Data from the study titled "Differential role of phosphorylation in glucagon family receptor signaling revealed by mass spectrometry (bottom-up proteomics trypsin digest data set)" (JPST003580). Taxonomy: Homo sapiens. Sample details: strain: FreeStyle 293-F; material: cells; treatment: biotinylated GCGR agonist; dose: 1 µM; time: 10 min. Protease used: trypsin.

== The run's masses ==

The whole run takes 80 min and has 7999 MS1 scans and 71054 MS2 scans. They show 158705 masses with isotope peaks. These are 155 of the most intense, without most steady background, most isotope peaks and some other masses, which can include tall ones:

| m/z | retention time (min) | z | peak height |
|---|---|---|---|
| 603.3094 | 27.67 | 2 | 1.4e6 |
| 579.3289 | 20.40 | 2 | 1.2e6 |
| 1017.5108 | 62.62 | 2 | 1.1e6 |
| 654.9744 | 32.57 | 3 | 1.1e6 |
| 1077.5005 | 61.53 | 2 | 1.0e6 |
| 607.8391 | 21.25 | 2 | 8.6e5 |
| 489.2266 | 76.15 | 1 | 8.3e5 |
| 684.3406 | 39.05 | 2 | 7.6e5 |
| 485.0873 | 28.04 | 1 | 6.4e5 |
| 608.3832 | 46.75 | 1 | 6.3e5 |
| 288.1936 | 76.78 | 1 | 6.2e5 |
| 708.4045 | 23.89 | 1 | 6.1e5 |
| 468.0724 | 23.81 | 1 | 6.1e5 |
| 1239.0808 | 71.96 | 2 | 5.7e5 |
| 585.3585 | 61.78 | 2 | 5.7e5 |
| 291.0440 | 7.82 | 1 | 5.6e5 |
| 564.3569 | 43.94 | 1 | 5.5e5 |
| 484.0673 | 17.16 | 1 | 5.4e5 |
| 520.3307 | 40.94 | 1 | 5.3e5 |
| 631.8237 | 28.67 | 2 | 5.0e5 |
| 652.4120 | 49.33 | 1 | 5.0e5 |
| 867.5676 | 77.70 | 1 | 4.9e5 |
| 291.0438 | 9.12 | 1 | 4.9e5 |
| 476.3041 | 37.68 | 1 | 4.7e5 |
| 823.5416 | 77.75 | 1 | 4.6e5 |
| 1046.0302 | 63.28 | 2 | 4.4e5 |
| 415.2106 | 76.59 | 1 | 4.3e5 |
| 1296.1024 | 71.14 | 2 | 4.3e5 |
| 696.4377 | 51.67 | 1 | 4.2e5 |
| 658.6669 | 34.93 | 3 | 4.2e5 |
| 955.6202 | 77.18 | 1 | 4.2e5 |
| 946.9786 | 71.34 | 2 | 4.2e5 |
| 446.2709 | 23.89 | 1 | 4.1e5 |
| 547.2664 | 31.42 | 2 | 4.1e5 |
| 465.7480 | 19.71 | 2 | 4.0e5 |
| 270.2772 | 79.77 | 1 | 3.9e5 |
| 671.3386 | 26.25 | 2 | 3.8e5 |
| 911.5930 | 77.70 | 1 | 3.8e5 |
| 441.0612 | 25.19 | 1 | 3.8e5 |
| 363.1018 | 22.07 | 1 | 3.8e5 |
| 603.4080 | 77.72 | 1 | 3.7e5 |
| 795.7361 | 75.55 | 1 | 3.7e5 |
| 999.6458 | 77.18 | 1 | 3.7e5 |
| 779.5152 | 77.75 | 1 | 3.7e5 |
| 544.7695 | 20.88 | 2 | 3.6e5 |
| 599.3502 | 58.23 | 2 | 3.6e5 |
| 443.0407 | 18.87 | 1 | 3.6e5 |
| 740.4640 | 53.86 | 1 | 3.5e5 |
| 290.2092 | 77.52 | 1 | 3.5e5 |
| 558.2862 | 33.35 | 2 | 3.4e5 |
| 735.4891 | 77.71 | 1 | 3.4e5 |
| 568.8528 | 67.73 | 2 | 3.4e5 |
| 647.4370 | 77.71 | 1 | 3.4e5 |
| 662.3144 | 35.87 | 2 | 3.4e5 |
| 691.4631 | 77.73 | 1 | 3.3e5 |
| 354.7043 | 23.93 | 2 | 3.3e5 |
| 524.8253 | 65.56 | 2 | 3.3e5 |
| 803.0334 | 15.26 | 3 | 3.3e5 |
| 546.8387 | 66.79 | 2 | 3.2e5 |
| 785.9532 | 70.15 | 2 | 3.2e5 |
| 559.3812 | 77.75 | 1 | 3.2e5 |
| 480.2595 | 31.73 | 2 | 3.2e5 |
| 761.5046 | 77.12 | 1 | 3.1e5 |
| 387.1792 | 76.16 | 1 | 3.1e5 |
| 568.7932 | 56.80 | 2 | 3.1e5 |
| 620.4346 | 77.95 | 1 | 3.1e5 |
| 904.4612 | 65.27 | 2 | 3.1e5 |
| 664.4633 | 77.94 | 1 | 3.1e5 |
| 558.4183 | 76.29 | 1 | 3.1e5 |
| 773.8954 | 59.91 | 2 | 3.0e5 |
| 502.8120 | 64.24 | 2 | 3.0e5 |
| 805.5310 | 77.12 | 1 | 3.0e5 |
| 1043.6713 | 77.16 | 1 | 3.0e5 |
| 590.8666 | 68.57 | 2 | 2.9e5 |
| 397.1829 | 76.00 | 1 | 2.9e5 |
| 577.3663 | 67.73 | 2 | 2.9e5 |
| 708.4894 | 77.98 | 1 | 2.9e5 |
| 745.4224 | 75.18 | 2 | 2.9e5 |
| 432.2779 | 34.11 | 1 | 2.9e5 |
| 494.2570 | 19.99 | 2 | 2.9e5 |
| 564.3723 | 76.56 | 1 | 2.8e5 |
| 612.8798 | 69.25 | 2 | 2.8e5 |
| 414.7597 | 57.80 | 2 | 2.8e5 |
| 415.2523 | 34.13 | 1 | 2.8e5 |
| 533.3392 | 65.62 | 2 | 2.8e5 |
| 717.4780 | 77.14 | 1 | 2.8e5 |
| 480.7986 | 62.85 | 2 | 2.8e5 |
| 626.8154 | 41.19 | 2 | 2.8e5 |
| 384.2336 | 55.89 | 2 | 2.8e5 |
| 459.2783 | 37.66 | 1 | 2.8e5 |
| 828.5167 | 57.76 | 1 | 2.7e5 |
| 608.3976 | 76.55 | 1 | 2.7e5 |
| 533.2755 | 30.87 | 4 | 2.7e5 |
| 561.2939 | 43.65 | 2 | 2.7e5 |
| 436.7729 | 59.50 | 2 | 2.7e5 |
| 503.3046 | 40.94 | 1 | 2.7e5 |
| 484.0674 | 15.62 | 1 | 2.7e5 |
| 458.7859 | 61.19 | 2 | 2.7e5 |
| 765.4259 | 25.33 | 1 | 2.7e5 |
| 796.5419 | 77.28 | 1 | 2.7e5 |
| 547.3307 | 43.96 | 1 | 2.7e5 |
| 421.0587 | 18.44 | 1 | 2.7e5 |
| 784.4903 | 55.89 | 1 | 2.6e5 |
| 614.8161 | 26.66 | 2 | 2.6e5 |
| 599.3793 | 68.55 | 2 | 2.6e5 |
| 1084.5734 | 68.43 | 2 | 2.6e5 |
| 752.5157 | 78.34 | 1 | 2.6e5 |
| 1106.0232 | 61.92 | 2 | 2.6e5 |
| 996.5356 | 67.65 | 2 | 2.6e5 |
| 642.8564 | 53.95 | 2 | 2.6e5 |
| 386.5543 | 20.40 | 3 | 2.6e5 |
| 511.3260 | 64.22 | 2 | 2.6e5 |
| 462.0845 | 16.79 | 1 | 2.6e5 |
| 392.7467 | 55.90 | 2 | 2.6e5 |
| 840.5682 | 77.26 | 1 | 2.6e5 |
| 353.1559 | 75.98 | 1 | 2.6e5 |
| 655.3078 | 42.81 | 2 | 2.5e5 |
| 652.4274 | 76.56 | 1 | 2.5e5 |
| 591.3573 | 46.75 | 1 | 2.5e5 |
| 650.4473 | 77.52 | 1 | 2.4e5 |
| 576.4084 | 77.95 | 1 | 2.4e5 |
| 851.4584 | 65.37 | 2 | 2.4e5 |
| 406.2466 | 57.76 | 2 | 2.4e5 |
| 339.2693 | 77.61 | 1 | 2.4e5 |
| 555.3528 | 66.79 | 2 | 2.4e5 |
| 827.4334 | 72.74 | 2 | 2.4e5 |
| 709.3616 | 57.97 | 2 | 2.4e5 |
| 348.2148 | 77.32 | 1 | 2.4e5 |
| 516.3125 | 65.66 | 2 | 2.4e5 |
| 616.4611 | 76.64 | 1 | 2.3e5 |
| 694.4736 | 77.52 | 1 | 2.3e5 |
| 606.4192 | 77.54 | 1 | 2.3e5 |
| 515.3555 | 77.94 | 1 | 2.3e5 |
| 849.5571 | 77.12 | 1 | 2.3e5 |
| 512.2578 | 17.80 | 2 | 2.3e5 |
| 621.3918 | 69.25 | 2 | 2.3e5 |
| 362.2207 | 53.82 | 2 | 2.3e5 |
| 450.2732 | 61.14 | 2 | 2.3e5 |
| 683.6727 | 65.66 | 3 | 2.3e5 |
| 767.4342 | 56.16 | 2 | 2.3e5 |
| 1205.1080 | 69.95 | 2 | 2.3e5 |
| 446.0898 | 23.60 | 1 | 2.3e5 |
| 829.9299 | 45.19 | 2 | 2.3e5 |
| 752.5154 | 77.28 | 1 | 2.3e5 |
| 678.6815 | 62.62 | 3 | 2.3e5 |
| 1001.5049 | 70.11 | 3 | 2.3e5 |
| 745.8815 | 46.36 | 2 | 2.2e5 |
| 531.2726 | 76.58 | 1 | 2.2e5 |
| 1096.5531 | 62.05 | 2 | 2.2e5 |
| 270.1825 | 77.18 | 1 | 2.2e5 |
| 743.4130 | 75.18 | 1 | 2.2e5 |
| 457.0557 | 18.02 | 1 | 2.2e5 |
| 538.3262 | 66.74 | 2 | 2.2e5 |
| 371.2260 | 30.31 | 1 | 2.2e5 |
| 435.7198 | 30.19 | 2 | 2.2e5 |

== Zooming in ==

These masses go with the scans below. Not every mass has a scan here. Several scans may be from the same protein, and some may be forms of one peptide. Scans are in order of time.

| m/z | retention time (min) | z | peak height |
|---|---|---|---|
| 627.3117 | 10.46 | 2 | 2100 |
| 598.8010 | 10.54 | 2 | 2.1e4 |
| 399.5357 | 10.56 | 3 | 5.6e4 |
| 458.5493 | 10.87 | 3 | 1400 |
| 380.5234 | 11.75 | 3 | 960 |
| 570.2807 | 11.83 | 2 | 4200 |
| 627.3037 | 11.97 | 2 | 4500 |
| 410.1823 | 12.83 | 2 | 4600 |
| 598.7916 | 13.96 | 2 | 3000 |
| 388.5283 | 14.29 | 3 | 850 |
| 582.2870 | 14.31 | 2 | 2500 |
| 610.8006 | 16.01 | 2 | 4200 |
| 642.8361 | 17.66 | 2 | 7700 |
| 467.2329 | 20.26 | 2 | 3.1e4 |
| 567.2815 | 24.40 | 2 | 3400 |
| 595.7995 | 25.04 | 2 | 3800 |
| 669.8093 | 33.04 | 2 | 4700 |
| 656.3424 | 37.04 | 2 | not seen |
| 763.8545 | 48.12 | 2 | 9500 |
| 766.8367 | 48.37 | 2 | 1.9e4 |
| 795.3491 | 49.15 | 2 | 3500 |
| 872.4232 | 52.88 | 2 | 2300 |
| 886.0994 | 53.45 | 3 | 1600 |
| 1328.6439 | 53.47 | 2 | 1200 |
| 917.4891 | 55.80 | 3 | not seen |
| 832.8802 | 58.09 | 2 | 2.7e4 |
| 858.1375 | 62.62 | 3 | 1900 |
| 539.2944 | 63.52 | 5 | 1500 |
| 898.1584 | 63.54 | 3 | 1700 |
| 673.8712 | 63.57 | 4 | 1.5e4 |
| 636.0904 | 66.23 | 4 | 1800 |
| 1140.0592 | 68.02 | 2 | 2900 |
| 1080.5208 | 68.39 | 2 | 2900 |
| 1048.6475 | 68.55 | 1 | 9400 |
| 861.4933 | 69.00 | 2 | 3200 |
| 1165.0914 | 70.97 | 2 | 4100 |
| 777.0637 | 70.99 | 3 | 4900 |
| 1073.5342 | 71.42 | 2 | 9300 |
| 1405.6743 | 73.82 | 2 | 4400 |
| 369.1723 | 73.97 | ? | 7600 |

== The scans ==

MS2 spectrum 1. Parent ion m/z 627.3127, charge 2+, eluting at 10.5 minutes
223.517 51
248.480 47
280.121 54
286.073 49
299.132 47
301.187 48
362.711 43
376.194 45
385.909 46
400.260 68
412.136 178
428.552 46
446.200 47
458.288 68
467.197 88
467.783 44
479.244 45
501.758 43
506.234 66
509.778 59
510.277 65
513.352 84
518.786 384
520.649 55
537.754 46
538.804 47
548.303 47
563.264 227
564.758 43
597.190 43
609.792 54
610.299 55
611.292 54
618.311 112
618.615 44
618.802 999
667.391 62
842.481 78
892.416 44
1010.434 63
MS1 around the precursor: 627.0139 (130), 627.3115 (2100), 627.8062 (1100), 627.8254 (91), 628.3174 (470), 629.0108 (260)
Top hit: C[+57.0215]GH[+57.0215]TNNLRPK [0.30]; [+57.0215]-C[+57.0215]GHTNNLRPK [0.05]
Too few site-determining ions to place the modification firmly.
Source protein: Ubiquitin-ribosomal protein eL40 fusion protein (UBA52, P62987), if the peptide is right
Matched peaks (first sequence): 618.802 is parent-17^2+, 518.786 is y8^2+, 412.136 is b3, 618.311 is parent-18^2+, 467.197 is int GH[+57.0215]TN, 513.352 is y4, 842.481 is y7, 400.260 is y3, 510.277 is y8-17^2+, 509.778 is y8-18^2+, 362.711 is y6-17^2+

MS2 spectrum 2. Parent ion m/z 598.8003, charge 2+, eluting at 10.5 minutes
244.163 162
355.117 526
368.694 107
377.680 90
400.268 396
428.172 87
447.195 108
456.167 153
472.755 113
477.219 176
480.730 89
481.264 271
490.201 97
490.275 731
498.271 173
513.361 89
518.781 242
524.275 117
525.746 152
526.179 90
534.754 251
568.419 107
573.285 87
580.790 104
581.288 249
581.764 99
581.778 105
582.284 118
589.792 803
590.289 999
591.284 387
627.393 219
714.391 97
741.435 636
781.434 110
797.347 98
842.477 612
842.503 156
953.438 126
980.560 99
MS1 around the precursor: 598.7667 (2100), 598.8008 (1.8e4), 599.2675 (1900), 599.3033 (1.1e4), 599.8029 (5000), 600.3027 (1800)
Top hit: C[+57.0215]GHTNNLRPK [0.99]
Source protein: Ubiquitin-ribosomal protein eL40 fusion protein (UBA52, P62987)
Matched peaks: 590.289 is parent-17^2+, 589.792 is parent-18^2+, 490.275 is y8^2+, 741.435 is y6, 842.477 is y7, 355.117 is b3, 400.268 is y3, 481.264 is y8-18^2+, 518.781 is y9^2+, 627.393 is y5, 477.219 is b8^2+, 244.163 is y2, 456.167 is b4, 525.746 is b9^2+, 953.438 is b8, 797.347 is b7, 513.361 is y4, 428.172 is a4

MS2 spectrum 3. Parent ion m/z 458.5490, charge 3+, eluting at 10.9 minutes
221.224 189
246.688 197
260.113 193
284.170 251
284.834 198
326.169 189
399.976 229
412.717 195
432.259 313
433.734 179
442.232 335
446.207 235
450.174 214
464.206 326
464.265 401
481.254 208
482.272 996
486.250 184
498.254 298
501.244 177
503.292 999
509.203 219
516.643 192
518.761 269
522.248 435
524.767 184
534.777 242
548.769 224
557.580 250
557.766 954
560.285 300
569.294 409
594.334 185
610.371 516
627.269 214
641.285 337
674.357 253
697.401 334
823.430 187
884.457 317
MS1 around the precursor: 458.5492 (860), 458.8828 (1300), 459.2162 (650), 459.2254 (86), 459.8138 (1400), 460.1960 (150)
Top hit: C[+57.0215]VAC[+57.0215]DASKPTHK [0.99]
Source protein: E3 SUMO-protein ligase RanBP2 (RANBP2, P49792)
Matched peaks: 482.272 is y4, 557.766 is y10^2+, 610.371 is y5, 522.248 is y9^2+, 464.265 is y4-18, 442.232 is y8^2+, 697.401 is y6, 284.170 is y2, 548.769 is y10-18^2+

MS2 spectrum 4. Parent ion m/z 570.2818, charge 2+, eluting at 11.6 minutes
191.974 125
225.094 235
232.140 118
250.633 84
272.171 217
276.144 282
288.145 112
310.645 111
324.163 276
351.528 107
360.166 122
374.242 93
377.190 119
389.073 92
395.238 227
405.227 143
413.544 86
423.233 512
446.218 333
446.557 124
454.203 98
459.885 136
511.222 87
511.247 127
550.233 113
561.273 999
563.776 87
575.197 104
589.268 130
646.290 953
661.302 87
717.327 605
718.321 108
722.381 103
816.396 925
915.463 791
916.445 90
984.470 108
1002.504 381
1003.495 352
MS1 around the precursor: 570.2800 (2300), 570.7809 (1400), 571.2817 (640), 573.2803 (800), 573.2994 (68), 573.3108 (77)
Top hit: HSVVAGGGGGEGR [0.99]
Source protein: La-related protein 1 (LARP1, Q6PKG0)
Matched peaks: 561.273 is parent-18^2+, 646.290 is y8, 816.396 is y10, 915.463 is y11, 717.327 is y9, 423.233 is b4, 1002.504 is y12, 324.163 is b3, 395.238 is a4, 405.227 is b4-18, 589.268 is y7, 232.140 is y2

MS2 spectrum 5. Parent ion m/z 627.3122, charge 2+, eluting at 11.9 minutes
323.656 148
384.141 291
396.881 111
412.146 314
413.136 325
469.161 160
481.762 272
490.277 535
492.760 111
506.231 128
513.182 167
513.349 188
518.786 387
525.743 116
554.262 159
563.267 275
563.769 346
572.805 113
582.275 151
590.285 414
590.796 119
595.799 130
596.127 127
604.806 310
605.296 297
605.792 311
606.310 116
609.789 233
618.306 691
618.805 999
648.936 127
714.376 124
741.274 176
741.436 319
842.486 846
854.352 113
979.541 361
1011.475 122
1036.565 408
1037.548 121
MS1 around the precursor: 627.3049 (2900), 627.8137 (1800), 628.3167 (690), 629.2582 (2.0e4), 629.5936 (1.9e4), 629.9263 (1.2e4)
Against scan 2, this peptide measures about 57.02 Da heavier. The peaks in common include scan 2's y4, y6, y7, y8^2+ and y9^2+. Shifted by that mass, divided by the ion's charge: that scan's b3 to 412.146, b4 to 513.182, b7 to 854.352, b9^2+ to 554.262.
Top hit: [+57.0215]-C[+57.0215]GHTNNLRPK [0.90]
Source protein: Ubiquitin-ribosomal protein eL40 fusion protein (UBA52, P62987)
Matched peaks: 618.805 is parent-17^2+, 842.486 is y7, 618.306 is parent-18^2+, 490.277 is y8^2+, 1036.565 is y9, 518.786 is y9^2+, 979.541 is y8, 741.436 is y6, 412.146 is b3, 384.141 is a3, 481.762 is y8-17^2+, 513.349 is y4, 741.274 is b6, 513.182 is b4, 554.262 is b9^2+, 854.352 is b7

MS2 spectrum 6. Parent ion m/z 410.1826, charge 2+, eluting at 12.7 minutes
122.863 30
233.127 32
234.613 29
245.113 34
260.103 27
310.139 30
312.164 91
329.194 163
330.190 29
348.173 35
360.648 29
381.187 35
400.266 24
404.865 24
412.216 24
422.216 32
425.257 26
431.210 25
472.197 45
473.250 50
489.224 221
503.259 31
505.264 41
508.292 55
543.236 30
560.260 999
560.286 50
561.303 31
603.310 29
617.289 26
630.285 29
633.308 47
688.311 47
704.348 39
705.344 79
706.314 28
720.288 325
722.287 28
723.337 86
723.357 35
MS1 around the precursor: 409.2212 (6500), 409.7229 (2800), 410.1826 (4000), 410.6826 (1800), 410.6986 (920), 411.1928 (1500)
Top hit: VC[+57.0215]AC[+57.0215]PGR [0.99]
Source protein: Cellular tumor antigen p53 (TP53, P04637)
Matched peaks: 560.260 is y5, 720.288 is y6, 489.224 is y4, 329.194 is y3, 312.164 is y3-17, 472.197 is y4-17, 245.113 is y4^2+, 543.236 is y5-17, 360.648 is y6^2+, 260.103 is b2

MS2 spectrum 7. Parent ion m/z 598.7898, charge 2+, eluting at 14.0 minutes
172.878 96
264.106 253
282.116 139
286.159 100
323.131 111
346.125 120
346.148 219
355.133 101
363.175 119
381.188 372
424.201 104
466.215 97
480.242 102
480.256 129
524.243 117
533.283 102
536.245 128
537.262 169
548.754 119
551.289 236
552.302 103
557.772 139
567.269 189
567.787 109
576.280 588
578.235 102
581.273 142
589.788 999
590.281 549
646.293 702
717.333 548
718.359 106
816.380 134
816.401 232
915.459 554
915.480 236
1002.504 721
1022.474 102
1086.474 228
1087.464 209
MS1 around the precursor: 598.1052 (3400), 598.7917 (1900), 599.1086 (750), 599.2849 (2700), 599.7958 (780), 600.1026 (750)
Relative to scan 4, the neutral mass is about 57.02 Da heavier. Recurring here: scan 4's y8, y9, y10, y11 and y12. Moved by the same mass: that scan's b3 to 381.188, b4 to 480.256.
Top hit: H[+57.0215]SVVAGGGGGEGR [0.50]; [+57.0215]-HSVVAGGGGGEGR [0.35]
Too few site-determining ions to place the modification firmly.
Source protein: La-related protein 1 (LARP1, Q6PKG0)
Matched peaks (first sequence): 589.788 is parent-18^2+, 1002.504 is y12, 646.293 is y8, 915.459 is y11, 590.281 is parent-17^2+, 717.333 is y9, 381.188 is b3, 264.106 is b2-18, 551.289 is b5, 816.401 is y10, 282.116 is b2, 480.256 is b4, 363.175 is b3-18, 533.283 is b5-18, 1022.474 is b12

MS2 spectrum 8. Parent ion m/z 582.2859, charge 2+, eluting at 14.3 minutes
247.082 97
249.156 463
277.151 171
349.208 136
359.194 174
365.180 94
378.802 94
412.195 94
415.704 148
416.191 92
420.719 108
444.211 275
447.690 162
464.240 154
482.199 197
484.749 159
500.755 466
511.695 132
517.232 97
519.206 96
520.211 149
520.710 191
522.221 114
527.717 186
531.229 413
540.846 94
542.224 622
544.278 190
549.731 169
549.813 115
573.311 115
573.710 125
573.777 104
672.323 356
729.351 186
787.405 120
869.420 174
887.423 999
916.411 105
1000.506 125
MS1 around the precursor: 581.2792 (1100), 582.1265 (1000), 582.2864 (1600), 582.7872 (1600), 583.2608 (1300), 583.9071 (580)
Top hit: YIGTGHADTTK [0.99]
Source protein: Splicing factor 3B subunit 5 (SF3B5, Q9BWJ5)
Matched peaks: 887.423 is y9, 500.755 is y10^2+, 249.156 is a2, 672.323 is y6, 444.211 is y9^2+, 729.351 is y7, 869.420 is y9-18, 277.151 is b2, 464.240 is y4, 415.704 is y8^2+, 349.208 is y3, 1000.506 is y10, 916.411 is b9, 573.777 is parent-17^2+, 365.180 is y7^2+

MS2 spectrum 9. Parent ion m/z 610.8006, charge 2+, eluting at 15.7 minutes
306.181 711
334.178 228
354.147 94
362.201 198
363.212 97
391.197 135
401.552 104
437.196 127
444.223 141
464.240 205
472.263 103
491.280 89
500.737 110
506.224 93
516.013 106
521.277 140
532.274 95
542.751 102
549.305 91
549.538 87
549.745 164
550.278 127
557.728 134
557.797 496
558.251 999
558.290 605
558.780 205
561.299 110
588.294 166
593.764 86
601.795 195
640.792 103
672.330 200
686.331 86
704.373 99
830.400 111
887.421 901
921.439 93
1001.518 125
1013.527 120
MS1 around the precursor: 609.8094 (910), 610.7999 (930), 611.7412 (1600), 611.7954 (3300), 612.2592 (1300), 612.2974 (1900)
Against scan 8, the neutral mass is about 57.03 Da heavier. The peaks in common include that scan's y4, y6 and y9. Moved by the same mass, divided by the ion's charge: that scan's b2 to 334.178, y8^2+ to 444.223 (y9^2+ here).
Top hit: [+57.0215]-YIGTGHADTTK [0.50]
Source protein: Splicing factor 3B subunit 5 (SF3B5, Q9BWJ5), if the peptide is right
Matched peaks: 887.421 is y9, 306.181 is a2, 334.178 is b2, 464.240 is y4, 672.330 is y6, 601.795 is parent-18^2+, 444.223 is y9^2+, 391.197 is b3, 830.400 is y8, 686.331 is b6

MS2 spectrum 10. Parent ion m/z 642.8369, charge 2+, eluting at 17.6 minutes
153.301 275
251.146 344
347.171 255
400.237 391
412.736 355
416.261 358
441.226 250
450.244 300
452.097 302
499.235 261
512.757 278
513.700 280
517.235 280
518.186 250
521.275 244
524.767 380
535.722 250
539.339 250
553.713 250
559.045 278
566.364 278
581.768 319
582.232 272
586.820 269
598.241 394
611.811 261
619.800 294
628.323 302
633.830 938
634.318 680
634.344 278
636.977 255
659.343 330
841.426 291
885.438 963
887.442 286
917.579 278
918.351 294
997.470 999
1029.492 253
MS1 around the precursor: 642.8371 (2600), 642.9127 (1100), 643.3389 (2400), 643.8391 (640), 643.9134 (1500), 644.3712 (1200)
Top hit: [+57.0215]-VSRPENEQLR [0.50]
Source protein: Protein LSM14 homolog A (LSM14A, Q8ND56), if the peptide is right
Matched peaks: 997.470 is b8, 885.438 is y7, 633.830 is parent-18^2+, 634.318 is parent-17^2+, 598.241 is int PENEQ, 400.237 is b3, 416.261 is y3, 659.343 is y5, 512.757 is y8-17^2+, 499.235 is b8^2+, 521.275 is y8^2+

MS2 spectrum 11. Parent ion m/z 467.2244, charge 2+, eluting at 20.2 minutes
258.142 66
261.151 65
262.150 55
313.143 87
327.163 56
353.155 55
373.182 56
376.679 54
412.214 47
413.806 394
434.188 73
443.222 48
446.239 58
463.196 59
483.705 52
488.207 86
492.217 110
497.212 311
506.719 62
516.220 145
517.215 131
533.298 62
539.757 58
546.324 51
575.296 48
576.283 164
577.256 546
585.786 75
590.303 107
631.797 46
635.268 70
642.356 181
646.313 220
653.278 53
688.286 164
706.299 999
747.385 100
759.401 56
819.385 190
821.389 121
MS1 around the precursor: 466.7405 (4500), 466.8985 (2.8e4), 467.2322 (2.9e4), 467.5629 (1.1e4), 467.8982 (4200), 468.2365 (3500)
Top hit: no peptide assigned

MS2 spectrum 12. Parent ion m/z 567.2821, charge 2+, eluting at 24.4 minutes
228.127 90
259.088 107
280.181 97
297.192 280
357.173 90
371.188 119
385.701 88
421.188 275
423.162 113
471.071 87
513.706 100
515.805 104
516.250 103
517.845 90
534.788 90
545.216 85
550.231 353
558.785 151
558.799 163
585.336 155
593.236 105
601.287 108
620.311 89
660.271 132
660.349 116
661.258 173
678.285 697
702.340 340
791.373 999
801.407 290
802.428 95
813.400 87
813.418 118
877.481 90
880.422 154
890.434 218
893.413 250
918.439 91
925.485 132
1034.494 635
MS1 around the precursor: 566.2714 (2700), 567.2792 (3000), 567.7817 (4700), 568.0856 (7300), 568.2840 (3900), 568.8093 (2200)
Top hit: VGSVLQEGC[+57.0215]GK [0.99]
Source protein: Succinate dehydrogenase [ubiquinone] flavoprotein subunit, mitochondrial (SDHA, P31040)
Matched peaks: 791.373 is y7, 678.285 is y6, 1034.494 is y10, 550.231 is y5, 421.188 is y4, 890.434 is y8, 661.258 is y6-17, 660.271 is y6-18

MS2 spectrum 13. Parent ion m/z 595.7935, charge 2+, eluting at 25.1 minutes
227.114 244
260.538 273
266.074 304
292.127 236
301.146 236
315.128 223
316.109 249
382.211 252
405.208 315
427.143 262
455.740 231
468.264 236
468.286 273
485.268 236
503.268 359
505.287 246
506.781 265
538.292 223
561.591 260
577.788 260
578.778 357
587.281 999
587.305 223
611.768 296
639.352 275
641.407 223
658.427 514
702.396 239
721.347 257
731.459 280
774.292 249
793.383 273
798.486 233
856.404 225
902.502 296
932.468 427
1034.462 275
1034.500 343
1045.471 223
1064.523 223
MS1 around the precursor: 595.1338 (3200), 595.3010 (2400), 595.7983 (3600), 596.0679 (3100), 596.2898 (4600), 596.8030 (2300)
Top hit: [+57.0215]-VGSVLQEGC[+57.0215]GK [0.30]
Source protein: Succinate dehydrogenase [ubiquinone] flavoprotein subunit, mitochondrial (SDHA, P31040), if the peptide is right
Matched peaks: 587.281 is parent-17^2+, 1034.500 is y10, 382.211 is b4-18, 301.146 is b3

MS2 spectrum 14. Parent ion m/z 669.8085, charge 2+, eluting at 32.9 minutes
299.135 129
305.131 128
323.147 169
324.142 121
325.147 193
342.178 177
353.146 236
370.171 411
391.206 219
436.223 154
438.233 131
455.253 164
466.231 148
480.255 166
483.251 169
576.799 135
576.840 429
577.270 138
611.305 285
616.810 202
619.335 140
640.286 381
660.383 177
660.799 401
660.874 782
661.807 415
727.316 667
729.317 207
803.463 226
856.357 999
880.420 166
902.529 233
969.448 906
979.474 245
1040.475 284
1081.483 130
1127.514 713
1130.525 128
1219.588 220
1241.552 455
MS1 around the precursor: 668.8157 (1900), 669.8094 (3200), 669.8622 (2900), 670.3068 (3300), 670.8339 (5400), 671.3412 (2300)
Top hit: PNSALESC[+57.0215]SFAR [0.99]
Source protein: Ran GTPase-activating protein 1 (RANGAP1, P46060)
Matched peaks: 856.357 is y7, 969.448 is y8, 1127.514 is y10, 727.316 is y6, 1241.552 is y11, 370.171 is b4, 660.799 is parent-18^2+, 640.286 is y5, 1040.475 is y9, 353.146 is b4-17, 342.178 is a4, 483.251 is b5, 480.255 is y4, 466.231 is b5-17, 299.135 is b3

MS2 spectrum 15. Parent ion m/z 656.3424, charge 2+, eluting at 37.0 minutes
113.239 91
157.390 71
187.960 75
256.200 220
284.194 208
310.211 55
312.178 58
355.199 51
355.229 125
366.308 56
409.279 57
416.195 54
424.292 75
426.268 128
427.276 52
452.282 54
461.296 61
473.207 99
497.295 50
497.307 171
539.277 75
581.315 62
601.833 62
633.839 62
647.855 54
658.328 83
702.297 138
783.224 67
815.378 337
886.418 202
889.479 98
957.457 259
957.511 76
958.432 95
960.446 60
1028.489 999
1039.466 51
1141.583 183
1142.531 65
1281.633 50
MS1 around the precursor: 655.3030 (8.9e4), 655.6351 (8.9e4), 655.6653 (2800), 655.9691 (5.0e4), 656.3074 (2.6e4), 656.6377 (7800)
Top hit: [+57.0215]-ILAAALTEC[+57.0215]HR [0.90]
Source protein: Ran GTPase-activating protein 1 (RANGAP1, P46060)
Matched peaks: 1028.489 is y9, 815.378 is y6, 957.457 is y8, 256.200 is a2, 284.194 is b2, 886.418 is y7, 1141.583 is y10, 497.307 is b5, 702.297 is y5, 426.268 is b4, 355.229 is b3, 312.178 is y2

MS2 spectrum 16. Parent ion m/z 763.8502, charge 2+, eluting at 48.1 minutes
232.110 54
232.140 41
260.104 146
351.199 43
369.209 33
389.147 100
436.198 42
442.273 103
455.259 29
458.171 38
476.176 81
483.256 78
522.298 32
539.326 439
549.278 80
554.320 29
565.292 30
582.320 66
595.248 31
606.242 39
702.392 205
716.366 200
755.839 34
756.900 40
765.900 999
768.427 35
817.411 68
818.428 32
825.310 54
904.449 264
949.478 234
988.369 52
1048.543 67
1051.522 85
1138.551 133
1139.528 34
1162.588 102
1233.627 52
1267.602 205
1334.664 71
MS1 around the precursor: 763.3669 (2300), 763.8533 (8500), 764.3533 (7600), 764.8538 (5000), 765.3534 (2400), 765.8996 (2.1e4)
Top hit: C[+57.0215]VESFSDYPPLGR [0.99]
Source protein: Elongation factor 1-alpha 1 (EEF1A1, P68104) (or a close relative)
Matched peaks: 539.326 is y5, 904.449 is y8, 702.392 is y6, 1267.602 is y11, 260.104 is b2, 1138.551 is y10, 442.273 is y4, 389.147 is b3, 1051.522 is y9, 476.176 is b4, 817.411 is y7, 825.310 is b7, 232.110 is a2, 988.369 is b8, 232.140 is y2, 458.171 is b4-18, 522.298 is y5-17

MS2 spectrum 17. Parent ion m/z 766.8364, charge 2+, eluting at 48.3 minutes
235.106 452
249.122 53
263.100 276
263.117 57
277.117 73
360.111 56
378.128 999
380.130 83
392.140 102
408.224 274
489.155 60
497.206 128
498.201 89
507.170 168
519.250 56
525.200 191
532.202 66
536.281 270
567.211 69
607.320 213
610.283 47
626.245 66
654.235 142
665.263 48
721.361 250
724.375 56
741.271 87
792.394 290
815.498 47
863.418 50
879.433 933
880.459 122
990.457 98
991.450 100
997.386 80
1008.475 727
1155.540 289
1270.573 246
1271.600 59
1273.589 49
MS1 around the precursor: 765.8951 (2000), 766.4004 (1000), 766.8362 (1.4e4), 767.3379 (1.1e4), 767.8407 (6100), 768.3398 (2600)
Top hit: DFDFESANAQFNK [0.99]
Source protein: Protein LSM14 homolog A (LSM14A, Q8ND56)
Matched peaks: 378.128 is b3, 879.433 is y8, 1008.475 is y9, 235.106 is a2, 792.394 is y7, 1155.540 is y10, 263.100 is b2, 408.224 is y3, 536.281 is y4, 721.361 is y6, 1270.573 is y11, 607.320 is y5, 525.200 is b4, 654.235 is b5, 497.206 is a4, 991.450 is y9-17, 990.457 is y9-18, 741.271 is b6, 997.386 is b9, 277.117 is int FE, 626.245 is a5, 519.250 is y4-17, 249.122 is int FE-28

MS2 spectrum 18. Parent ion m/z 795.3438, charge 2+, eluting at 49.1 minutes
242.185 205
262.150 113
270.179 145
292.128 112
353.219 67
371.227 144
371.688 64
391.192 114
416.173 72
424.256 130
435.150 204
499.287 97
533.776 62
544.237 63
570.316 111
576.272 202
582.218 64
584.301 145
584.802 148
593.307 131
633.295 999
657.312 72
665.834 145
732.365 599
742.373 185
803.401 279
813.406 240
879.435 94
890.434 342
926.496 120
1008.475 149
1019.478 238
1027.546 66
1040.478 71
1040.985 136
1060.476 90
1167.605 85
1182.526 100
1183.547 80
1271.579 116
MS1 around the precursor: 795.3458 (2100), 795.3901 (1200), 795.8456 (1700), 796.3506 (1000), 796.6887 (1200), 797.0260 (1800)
Top hit: [+57.0215]-DFDFESANAQFNK [0.35]
Source protein: Protein LSM14 homolog A (LSM14A, Q8ND56), if the peptide is right
Matched peaks: 435.150 is b3, 1008.475 is y9, 391.192 is y3-17, 292.128 is a2, 879.435 is y8, 582.218 is b4

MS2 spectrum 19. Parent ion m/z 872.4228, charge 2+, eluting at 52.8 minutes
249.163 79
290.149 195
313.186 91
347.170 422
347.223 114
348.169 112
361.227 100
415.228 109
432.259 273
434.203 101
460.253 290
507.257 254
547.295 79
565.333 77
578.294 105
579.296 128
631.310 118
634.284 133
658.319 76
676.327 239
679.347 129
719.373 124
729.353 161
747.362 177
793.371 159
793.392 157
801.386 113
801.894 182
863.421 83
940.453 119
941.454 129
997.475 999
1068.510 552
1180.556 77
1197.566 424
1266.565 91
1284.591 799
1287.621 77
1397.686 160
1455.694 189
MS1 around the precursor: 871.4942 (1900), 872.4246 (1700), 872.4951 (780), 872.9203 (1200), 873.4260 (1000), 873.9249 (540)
Top hit: AAFGLSEAGFNTAC[+57.0215]VTK [0.99]
Source protein: Succinate dehydrogenase [ubiquinone] flavoprotein subunit, mitochondrial (SDHA, P31040)
Matched peaks: 997.475 is y9, 1284.591 is y12, 1068.510 is y10, 1197.566 is y11, 347.170 is b4, 460.253 is b5, 432.259 is a5, 507.257 is y4, 676.327 is b7, 290.149 is b3, 801.894 is y15^2+ iso1, 747.362 is b8, 729.353 is b8-18, 1397.686 is y13, 793.392 is y7, 634.284 is y12-17^2+, 941.454 is y8 iso1, 679.347 is y6, 719.373 is a8, 940.453 is y8, 347.223 is y3, 801.386 is y15^2+, 578.294 is y5, 434.203 is int FNTA, 1266.565 is y12-18, 863.421 is parent-18^2+, 547.295 is b6, 658.319 is b7-18

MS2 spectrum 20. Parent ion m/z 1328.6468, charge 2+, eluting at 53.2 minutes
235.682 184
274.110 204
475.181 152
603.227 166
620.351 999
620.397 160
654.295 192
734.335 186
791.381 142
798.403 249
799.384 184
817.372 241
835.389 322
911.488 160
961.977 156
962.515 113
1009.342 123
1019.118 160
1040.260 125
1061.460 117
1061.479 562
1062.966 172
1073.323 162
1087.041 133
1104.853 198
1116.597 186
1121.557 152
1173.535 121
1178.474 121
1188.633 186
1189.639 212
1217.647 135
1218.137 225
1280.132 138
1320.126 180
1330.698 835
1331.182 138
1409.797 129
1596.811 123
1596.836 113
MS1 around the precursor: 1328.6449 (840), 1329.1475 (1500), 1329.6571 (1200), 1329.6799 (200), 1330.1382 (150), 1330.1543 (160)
Top hit: EQFDTLTPEPPVDPNQEVPPGPPR [0.60]
Source protein: La-related protein 1 (LARP1, Q6PKG0), if the peptide is right
Matched peaks: 620.351 is y6, 1061.479 is b9, 835.389 is b7, 798.403 is y15^2+, 817.372 is b7-18, 734.335 is b6, 1320.126 is parent-17^2+, 961.977 is y18^2+

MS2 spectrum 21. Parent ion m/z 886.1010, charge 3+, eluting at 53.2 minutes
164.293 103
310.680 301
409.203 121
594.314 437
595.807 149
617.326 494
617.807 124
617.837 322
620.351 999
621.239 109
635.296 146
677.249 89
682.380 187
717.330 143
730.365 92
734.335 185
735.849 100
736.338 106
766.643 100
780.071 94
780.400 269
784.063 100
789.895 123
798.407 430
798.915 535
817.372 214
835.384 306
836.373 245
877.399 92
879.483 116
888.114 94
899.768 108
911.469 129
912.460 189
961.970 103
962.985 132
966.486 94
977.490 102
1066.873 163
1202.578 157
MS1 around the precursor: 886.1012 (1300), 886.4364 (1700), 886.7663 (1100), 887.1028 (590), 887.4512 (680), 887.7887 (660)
Top hit: EQFDTLTPEPPVDPNQEVPPGPPR [0.90]
Source protein: La-related protein 1 (LARP1, Q6PKG0)
Matched peaks: 620.351 is y6, 798.915 is y15^2+ iso1, 594.314 is y11^2+, 798.407 is y15^2+, 835.384 is b7, 310.680 is y6^2+, 817.372 is b7-18, 734.335 is b6, 911.469 is y17^2+, 789.895 is y15-17^2+, 621.239 is b5, 961.970 is y18^2+

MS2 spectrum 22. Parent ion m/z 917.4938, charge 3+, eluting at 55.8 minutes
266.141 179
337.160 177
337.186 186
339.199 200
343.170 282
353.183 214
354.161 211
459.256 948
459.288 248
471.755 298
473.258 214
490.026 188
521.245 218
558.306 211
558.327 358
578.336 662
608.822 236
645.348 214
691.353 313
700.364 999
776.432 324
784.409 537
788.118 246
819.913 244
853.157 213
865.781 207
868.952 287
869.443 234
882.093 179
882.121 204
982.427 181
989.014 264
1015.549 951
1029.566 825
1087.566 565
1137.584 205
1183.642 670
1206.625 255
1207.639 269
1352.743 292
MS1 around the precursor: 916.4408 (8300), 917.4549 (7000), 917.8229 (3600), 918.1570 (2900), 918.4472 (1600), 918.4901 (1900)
Top hit: VAPAPAAPTPAAPAPAPSWPLSSSVPSQK [0.90]
Source protein: Cellular tumor antigen p53 (TP53, P04637)
Matched peaks: 700.364 is y13^2+, 1015.549 is b12, 459.256 is y4, 1029.566 is y10, 1183.642 is b14, 578.336 is b7, 784.409 is y15^2+, 558.327 is y5, 776.432 is b9, 691.353 is y13-18^2+, 1206.625 is y25^2+, 819.913 is y16^2+, 353.183 is int PAPS, 645.348 is y6, 339.199 is b4, 337.186 is int APAP

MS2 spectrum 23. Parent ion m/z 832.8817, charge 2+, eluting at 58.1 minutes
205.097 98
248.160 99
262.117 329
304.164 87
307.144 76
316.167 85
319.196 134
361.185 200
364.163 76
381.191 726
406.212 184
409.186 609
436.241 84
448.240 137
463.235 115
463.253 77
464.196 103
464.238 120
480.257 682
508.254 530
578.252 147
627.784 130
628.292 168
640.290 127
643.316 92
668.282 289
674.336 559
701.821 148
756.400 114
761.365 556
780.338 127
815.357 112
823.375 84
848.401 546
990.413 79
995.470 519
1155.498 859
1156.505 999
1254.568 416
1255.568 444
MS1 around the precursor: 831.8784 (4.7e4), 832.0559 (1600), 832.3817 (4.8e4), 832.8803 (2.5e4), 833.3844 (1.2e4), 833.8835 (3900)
Top hit: GFGVVC[+57.0215]FSSFEEATK [0.90]
Source protein: Polyadenylate-binding protein 5 (PABPC5, Q96DU9)
Matched peaks: 262.117 is b3, 361.185 is b4, 448.240 is y4, 319.196 is y3, 248.160 is y2, 205.097 is b2

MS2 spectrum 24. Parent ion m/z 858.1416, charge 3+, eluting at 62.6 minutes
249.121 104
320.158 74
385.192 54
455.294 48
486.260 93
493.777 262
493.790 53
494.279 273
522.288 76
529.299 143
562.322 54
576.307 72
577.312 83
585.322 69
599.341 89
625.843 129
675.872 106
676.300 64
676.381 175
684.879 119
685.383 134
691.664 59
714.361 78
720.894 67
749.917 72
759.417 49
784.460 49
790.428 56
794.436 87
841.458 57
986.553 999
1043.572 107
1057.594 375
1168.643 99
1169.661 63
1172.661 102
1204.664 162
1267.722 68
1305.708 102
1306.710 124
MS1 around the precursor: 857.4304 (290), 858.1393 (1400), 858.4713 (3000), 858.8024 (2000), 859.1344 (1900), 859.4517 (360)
Top hit: VETGVLK[+57.0215]PGMVVTFAPVNVTTEVK [0.50]; VETGVLKPGM[+57.0215]VVTFAPVNVTTEVK [0.35]; [+57.0215]-VETGVLKPGMVVTFAPVNVTTEVK [0.05]
Too few site-determining ions to place the modification firmly.
Source protein: Elongation factor 1-alpha 1 (EEF1A1, P68104) (or a close relative)
Matched peaks (first sequence): 986.553 is y9, 1057.594 is y10, 494.279 is y9^2+ iso1, 493.777 is y9^2+, 676.381 is y6, 1204.664 is y11, 529.299 is y10^2+, 685.383 is b13^2+ iso1, 625.843 is b12-17^2+, 1306.710 is y12 iso1, 684.879 is b13^2+, 675.872 is b13-18^2+, 1172.661 is y22^2+, 1305.708 is y12, 1168.643 is b11, 486.260 is b5, 599.341 is b6, 577.312 is y5, 576.307 is b11-17^2+, 749.917 is b14-17^2+, 1267.722 is b12, 790.428 is y7, 385.192 is int PGMV, 784.460 is b7

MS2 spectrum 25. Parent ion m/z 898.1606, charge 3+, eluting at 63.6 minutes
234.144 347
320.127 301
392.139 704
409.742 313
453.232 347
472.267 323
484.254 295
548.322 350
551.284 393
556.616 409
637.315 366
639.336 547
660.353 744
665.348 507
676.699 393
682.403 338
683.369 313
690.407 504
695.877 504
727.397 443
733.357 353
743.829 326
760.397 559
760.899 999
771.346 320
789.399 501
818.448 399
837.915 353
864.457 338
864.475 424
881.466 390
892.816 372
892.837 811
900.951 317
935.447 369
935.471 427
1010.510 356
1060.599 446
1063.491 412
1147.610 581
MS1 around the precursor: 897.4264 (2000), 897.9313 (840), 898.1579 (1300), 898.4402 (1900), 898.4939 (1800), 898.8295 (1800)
Top hit: EVTQLRHGVQELEIELQSQLSKK [0.90]
Source protein: Keratin, type I cytoskeletal 9 (KRT9, P35527) (or a close relative), a common contaminant
Matched peaks: 760.899 is b13^2+ iso1, 760.397 is b13^2+, 639.336 is b11^2+, 690.407 is y6, 695.877 is b12^2+, 1060.599 is y9, 727.397 is b6, 864.475 is b7, 881.466 is b15^2+, 409.742 is y7^2+

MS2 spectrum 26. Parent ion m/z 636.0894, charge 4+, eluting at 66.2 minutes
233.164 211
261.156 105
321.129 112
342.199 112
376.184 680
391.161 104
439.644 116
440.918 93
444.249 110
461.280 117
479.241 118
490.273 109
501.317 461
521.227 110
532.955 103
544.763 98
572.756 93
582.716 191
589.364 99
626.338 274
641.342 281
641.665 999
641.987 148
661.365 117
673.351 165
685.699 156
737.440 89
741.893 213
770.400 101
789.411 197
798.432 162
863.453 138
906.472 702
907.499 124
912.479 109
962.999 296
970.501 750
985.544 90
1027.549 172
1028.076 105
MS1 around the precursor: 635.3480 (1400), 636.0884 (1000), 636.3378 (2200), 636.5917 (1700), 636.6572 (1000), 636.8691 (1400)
Top hit: LFDLIQSELYVRPDDVHVNIR [0.90]
Source protein: E3 SUMO-protein ligase RanBP2 (RANBP2, P49792) (or a close relative)
Matched peaks: 970.501 is y16^2+, 906.472 is y15^2+, 376.184 is b3, 501.317 is y4, 741.893 is y12^2+, 233.164 is a2, 798.432 is y13^2+, 342.199 is int DLI, 261.156 is b2, 737.440 is y6

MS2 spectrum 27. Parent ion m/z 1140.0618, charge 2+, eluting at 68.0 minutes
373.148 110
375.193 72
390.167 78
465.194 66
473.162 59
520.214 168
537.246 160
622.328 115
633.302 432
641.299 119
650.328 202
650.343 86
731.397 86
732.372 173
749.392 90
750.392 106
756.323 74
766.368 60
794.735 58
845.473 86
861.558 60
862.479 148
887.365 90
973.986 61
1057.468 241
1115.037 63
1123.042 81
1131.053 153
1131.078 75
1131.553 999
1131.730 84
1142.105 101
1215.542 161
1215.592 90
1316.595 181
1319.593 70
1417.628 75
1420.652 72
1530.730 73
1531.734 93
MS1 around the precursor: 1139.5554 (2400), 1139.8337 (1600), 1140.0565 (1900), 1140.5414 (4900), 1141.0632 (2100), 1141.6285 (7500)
Top hit: [+57.0215]-QFGFIVLTTSAGIMDHEEAR [0.65]
Source protein: Small ribosomal subunit protein uS8 (RPS15A, P62244), if the peptide is right
Matched peaks: 1131.553 is parent-17^2+, 633.302 is b5-17, 1057.468 is y9, 650.328 is b5, 1316.595 is y12, 732.372 is b6-17, 520.214 is b4-17, 1215.542 is y11, 537.246 is b4, 1131.053 is parent-18^2+, 862.479 is b7, 641.299 is y5, 373.148 is b3-17, 1531.734 is y14 iso1, 749.392 is b6, 887.365 is y7, 731.397 is b6-18, 1417.628 is y13, 756.323 is y6, 1530.730 is y14, 375.193 is y3, 973.986 is y18^2+

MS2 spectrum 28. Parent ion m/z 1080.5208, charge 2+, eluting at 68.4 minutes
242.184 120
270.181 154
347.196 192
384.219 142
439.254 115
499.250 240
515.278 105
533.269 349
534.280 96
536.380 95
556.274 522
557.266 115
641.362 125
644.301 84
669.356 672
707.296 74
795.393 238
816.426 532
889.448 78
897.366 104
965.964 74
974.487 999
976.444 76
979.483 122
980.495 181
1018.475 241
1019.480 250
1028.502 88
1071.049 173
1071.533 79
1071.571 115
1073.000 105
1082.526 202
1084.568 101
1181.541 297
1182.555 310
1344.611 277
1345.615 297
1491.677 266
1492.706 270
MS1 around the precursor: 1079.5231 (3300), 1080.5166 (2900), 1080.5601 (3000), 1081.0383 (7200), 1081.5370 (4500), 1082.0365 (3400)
Top hit: [+57.0215]-VINDGLFYYEQDLWAEK [0.75]
Source protein: La-related protein 1 (LARP1, Q6PKG0), if the peptide is right
Matched peaks: 669.356 is b6, 816.426 is b7, 556.274 is b5, 533.269 is y4, 1181.541 is y9, 1345.615 is y10 iso1, 1344.611 is y10, 1491.677 is y11, 1019.480 is y8 iso1, 1018.475 is y8, 499.250 is b4, 347.196 is y3, 270.181 is b2, 384.219 is b3, 641.362 is a6, 979.483 is b8, 242.184 is a2, 1071.533 is parent-18^2+, 889.448 is y7

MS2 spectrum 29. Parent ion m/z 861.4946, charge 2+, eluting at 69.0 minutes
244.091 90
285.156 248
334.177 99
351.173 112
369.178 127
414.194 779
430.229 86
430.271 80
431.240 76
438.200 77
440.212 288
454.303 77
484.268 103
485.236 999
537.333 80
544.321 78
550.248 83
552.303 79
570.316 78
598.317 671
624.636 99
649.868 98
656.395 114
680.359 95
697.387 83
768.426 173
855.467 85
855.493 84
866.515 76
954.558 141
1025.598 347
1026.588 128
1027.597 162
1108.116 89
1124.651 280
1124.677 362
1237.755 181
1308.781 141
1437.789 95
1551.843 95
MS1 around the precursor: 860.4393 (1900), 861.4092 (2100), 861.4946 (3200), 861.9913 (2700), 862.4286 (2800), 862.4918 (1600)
Top hit: [+57.0215]-INEAIVAVQAIIADPK [0.75]
Source protein: RNA transcription, translation and transport factor protein (RTRAF, Q9Y224), if the peptide is right
Matched peaks: 485.236 is b4, 414.194 is b3, 598.317 is b5, 1124.677 is y11, 1025.598 is y10, 285.156 is b2, 1237.755 is y12, 768.426 is b7, 954.558 is y9, 1308.781 is y13, 656.395 is y6, 680.359 is b6-17, 244.091 is int NE, 430.229 is y4, 855.493 is y8, 697.387 is b6

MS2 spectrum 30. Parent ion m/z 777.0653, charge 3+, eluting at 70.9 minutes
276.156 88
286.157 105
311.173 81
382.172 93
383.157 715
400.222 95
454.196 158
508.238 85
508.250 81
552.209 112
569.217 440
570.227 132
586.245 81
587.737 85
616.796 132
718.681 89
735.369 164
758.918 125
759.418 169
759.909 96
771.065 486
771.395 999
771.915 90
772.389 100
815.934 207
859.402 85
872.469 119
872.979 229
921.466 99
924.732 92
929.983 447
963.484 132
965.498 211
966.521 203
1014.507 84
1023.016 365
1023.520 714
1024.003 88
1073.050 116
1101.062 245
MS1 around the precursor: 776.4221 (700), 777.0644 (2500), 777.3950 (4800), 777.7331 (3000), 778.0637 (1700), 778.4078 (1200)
Top hit: QGVDADINGLRQVLDNLTMEK [0.99]
Source protein: Keratin, type I cytoskeletal 9 (KRT9, P35527) (or a close relative), a common contaminant
Matched peaks: 771.395 is parent-17^3+, 383.157 is b4-17, 1023.520 is y18^2+ iso1, 771.065 is parent-18^3+, 929.983 is y16^2+, 569.217 is b6-17, 1023.016 is y18^2+, 1101.062 is y20^2+, 965.498 is y17^2+, 815.934 is y14^2+, 759.418 is y13^2+ iso1, 735.369 is y6, 454.196 is b5-17, 963.484 is y8, 758.918 is y13^2+, 872.469 is y15^2+, 921.466 is y16-17^2+, 382.172 is b4-18, 276.156 is y2, 508.238 is y4, 1014.507 is y18-17^2+, 311.173 is y5^2+, 586.245 is b6

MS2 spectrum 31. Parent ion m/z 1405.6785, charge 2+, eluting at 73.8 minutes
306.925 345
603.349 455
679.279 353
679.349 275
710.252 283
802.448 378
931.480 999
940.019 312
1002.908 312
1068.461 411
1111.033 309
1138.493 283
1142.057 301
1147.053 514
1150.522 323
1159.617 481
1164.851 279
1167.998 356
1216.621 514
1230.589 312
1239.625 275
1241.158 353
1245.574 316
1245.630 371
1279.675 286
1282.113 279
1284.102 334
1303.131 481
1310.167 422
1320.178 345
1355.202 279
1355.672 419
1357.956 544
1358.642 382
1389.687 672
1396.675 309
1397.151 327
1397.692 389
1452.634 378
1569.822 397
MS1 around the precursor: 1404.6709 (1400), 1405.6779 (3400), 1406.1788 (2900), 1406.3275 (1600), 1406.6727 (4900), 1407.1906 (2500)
Top hit: [+57.0215]-YC[+57.0215]GQLQM[+15.9949]IQEQISNLEAQITDVR [0.25]
Source protein: Keratin, type I cytoskeletal 9 (KRT9, P35527) (or a close relative), a common contaminant, if the peptide is right
Matched peaks: 931.480 is y8, 603.349 is y5, 802.448 is y7, 1452.634 is b11, 1245.630 is y11, 679.279 is b5, 1397.151 is parent-17^2+, 1396.675 is parent-18^2+

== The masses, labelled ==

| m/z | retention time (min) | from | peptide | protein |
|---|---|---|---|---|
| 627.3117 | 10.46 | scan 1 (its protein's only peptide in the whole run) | C[+57.0215]GH[+57.0215]TNNLRPK (only a guess) | UBA52, if the peptide is right (rests on one peptide) |
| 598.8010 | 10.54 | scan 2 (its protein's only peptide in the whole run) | C[+57.0215]GHTNNLRPK | UBA52 (rests on one peptide) |
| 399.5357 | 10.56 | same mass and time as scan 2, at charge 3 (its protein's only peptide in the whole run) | C[+57.0215]GHTNNLRPK | UBA52 (rests on one peptide) |
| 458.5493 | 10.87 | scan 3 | C[+57.0215]VAC[+57.0215]DASKPTHK | RANBP2 |
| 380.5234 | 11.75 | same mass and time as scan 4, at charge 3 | HSVVAGGGGGEGR | LARP1 |
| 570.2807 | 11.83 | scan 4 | HSVVAGGGGGEGR | LARP1 |
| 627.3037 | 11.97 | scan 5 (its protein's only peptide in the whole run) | [+57.0215]-C[+57.0215]GHTNNLRPK | UBA52 (rests on one peptide) |
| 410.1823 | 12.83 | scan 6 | VC[+57.0215]AC[+57.0215]PGR | TP53 |
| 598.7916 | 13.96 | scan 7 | H[+57.0215]SVVAGGGGGEGR (site uncertain) | LARP1 |
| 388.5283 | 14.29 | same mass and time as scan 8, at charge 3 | YIGTGHADTTK | SF3B5 |
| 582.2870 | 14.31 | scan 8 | YIGTGHADTTK | SF3B5 |
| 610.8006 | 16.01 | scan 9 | [+57.0215]-YIGTGHADTTK (uncertain) | SF3B5, if the peptide is right |
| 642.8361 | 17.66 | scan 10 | [+57.0215]-VSRPENEQLR (only a guess) | LSM14A, if the peptide is right |
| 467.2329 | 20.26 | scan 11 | unknown | - |
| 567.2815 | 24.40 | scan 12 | VGSVLQEGC[+57.0215]GK | SDHA |
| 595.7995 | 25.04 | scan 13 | [+57.0215]-VGSVLQEGC[+57.0215]GK (only a guess) | SDHA, if the peptide is right |
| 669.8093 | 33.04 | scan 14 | PNSALESC[+57.0215]SFAR | RANGAP1 |
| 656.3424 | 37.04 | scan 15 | [+57.0215]-ILAAALTEC[+57.0215]HR | RANGAP1 |
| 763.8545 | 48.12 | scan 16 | C[+57.0215]VESFSDYPPLGR | EEF1A1 (or a close relative) |
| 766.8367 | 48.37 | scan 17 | DFDFESANAQFNK | LSM14A |
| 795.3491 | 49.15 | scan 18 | [+57.0215]-DFDFESANAQFNK (only a guess) | LSM14A, if the peptide is right |
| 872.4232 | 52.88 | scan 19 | AAFGLSEAGFNTAC[+57.0215]VTK | SDHA |
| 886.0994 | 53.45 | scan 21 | EQFDTLTPEPPVDPNQEVPPGPPR | LARP1 |
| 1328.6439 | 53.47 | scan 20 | EQFDTLTPEPPVDPNQEVPPGPPR (uncertain) | LARP1, if the peptide is right |
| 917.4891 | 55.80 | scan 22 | VAPAPAAPTPAAPAPAPSWPLSSSVPSQK | TP53 |
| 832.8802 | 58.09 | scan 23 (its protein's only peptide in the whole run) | GFGVVC[+57.0215]FSSFEEATK | PABPC5 (rests on one peptide) |
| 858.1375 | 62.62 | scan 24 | VETGVLK[+57.0215]PGMVVTFAPVNVTTEVK (site uncertain) | EEF1A1 (or a close relative) |
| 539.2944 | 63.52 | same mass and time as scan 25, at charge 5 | EVTQLRHGVQELEIELQSQLSKK | KRT9 (or a close relative), a contaminant |
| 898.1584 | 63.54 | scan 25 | EVTQLRHGVQELEIELQSQLSKK | KRT9 (or a close relative), a contaminant |
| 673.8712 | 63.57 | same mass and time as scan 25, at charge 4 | EVTQLRHGVQELEIELQSQLSKK | KRT9 (or a close relative), a contaminant |
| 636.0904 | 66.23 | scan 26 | LFDLIQSELYVRPDDVHVNIR | RANBP2 (or a close relative) |
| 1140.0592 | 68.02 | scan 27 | [+57.0215]-QFGFIVLTTSAGIMDHEEAR (uncertain) | RPS15A, if the peptide is right |
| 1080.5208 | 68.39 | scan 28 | [+57.0215]-VINDGLFYYEQDLWAEK (uncertain) | LARP1, if the peptide is right |
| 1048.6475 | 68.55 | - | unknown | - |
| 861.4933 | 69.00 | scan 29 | [+57.0215]-INEAIVAVQAIIADPK (uncertain) | RTRAF, if the peptide is right |
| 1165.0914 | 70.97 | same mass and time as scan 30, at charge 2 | QGVDADINGLRQVLDNLTMEK | KRT9 (or a close relative), a contaminant |
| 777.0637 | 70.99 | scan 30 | QGVDADINGLRQVLDNLTMEK | KRT9 (or a close relative), a contaminant |
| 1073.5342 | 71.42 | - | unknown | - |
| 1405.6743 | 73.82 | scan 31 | [+57.0215]-YC[+57.0215]GQLQM[+15.9949]IQEQISNLEAQITDVR (only a guess) | KRT9 (or a close relative), a contaminant, if the peptide is right |
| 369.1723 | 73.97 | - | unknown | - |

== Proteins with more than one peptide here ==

- Scans 3 and 26: 2 peptides of E3 SUMO-protein ligase RanBP2 (RANBP2, P49792). These scans cover residues 150-170 and 1801-1812 of its 3224 residues. 1 of the peptides could also come from a close relative.
- Scans 4, 7 and 21: 2 peptides of La-related protein 1 (LARP1, Q6PKG0). These scans cover residues 718-741 and 1039-1051 of its 1096 residues. Scans 20 and 28 may belong here too.
- Scans 6 and 22: 2 peptides of Cellular tumor antigen p53 (TP53, P04637). These scans cover residues 73-101 and 274-280 of its 393 residues.
- Scans 12 and 19: 2 peptides of Succinate dehydrogenase [ubiquinone] flavoprotein subunit, mitochondrial (SDHA, P31040). These scans cover residues 76-92 and 528-538 of its 664 residues. Scan 13 may belong here too.
- Scans 14 and 15: 2 peptides of Ran GTPase-activating protein 1 (RANGAP1, P46060). These scans cover residues 161-171 and 566-577 of its 587 residues.
- Scans 16 and 24: 2 peptides of Elongation factor 1-alpha 1 (EEF1A1, P68104). These scans cover residues 267-290 and 411-423 of its 462 residues. Each could also come from a close relative.
- Scans 25 and 30: 2 peptides of Keratin, type I cytoskeletal 9 (KRT9, P35527), a common contaminant. These scans cover residues 251-271 and 369-391 of its 623 residues. Scan 31 may belong here too.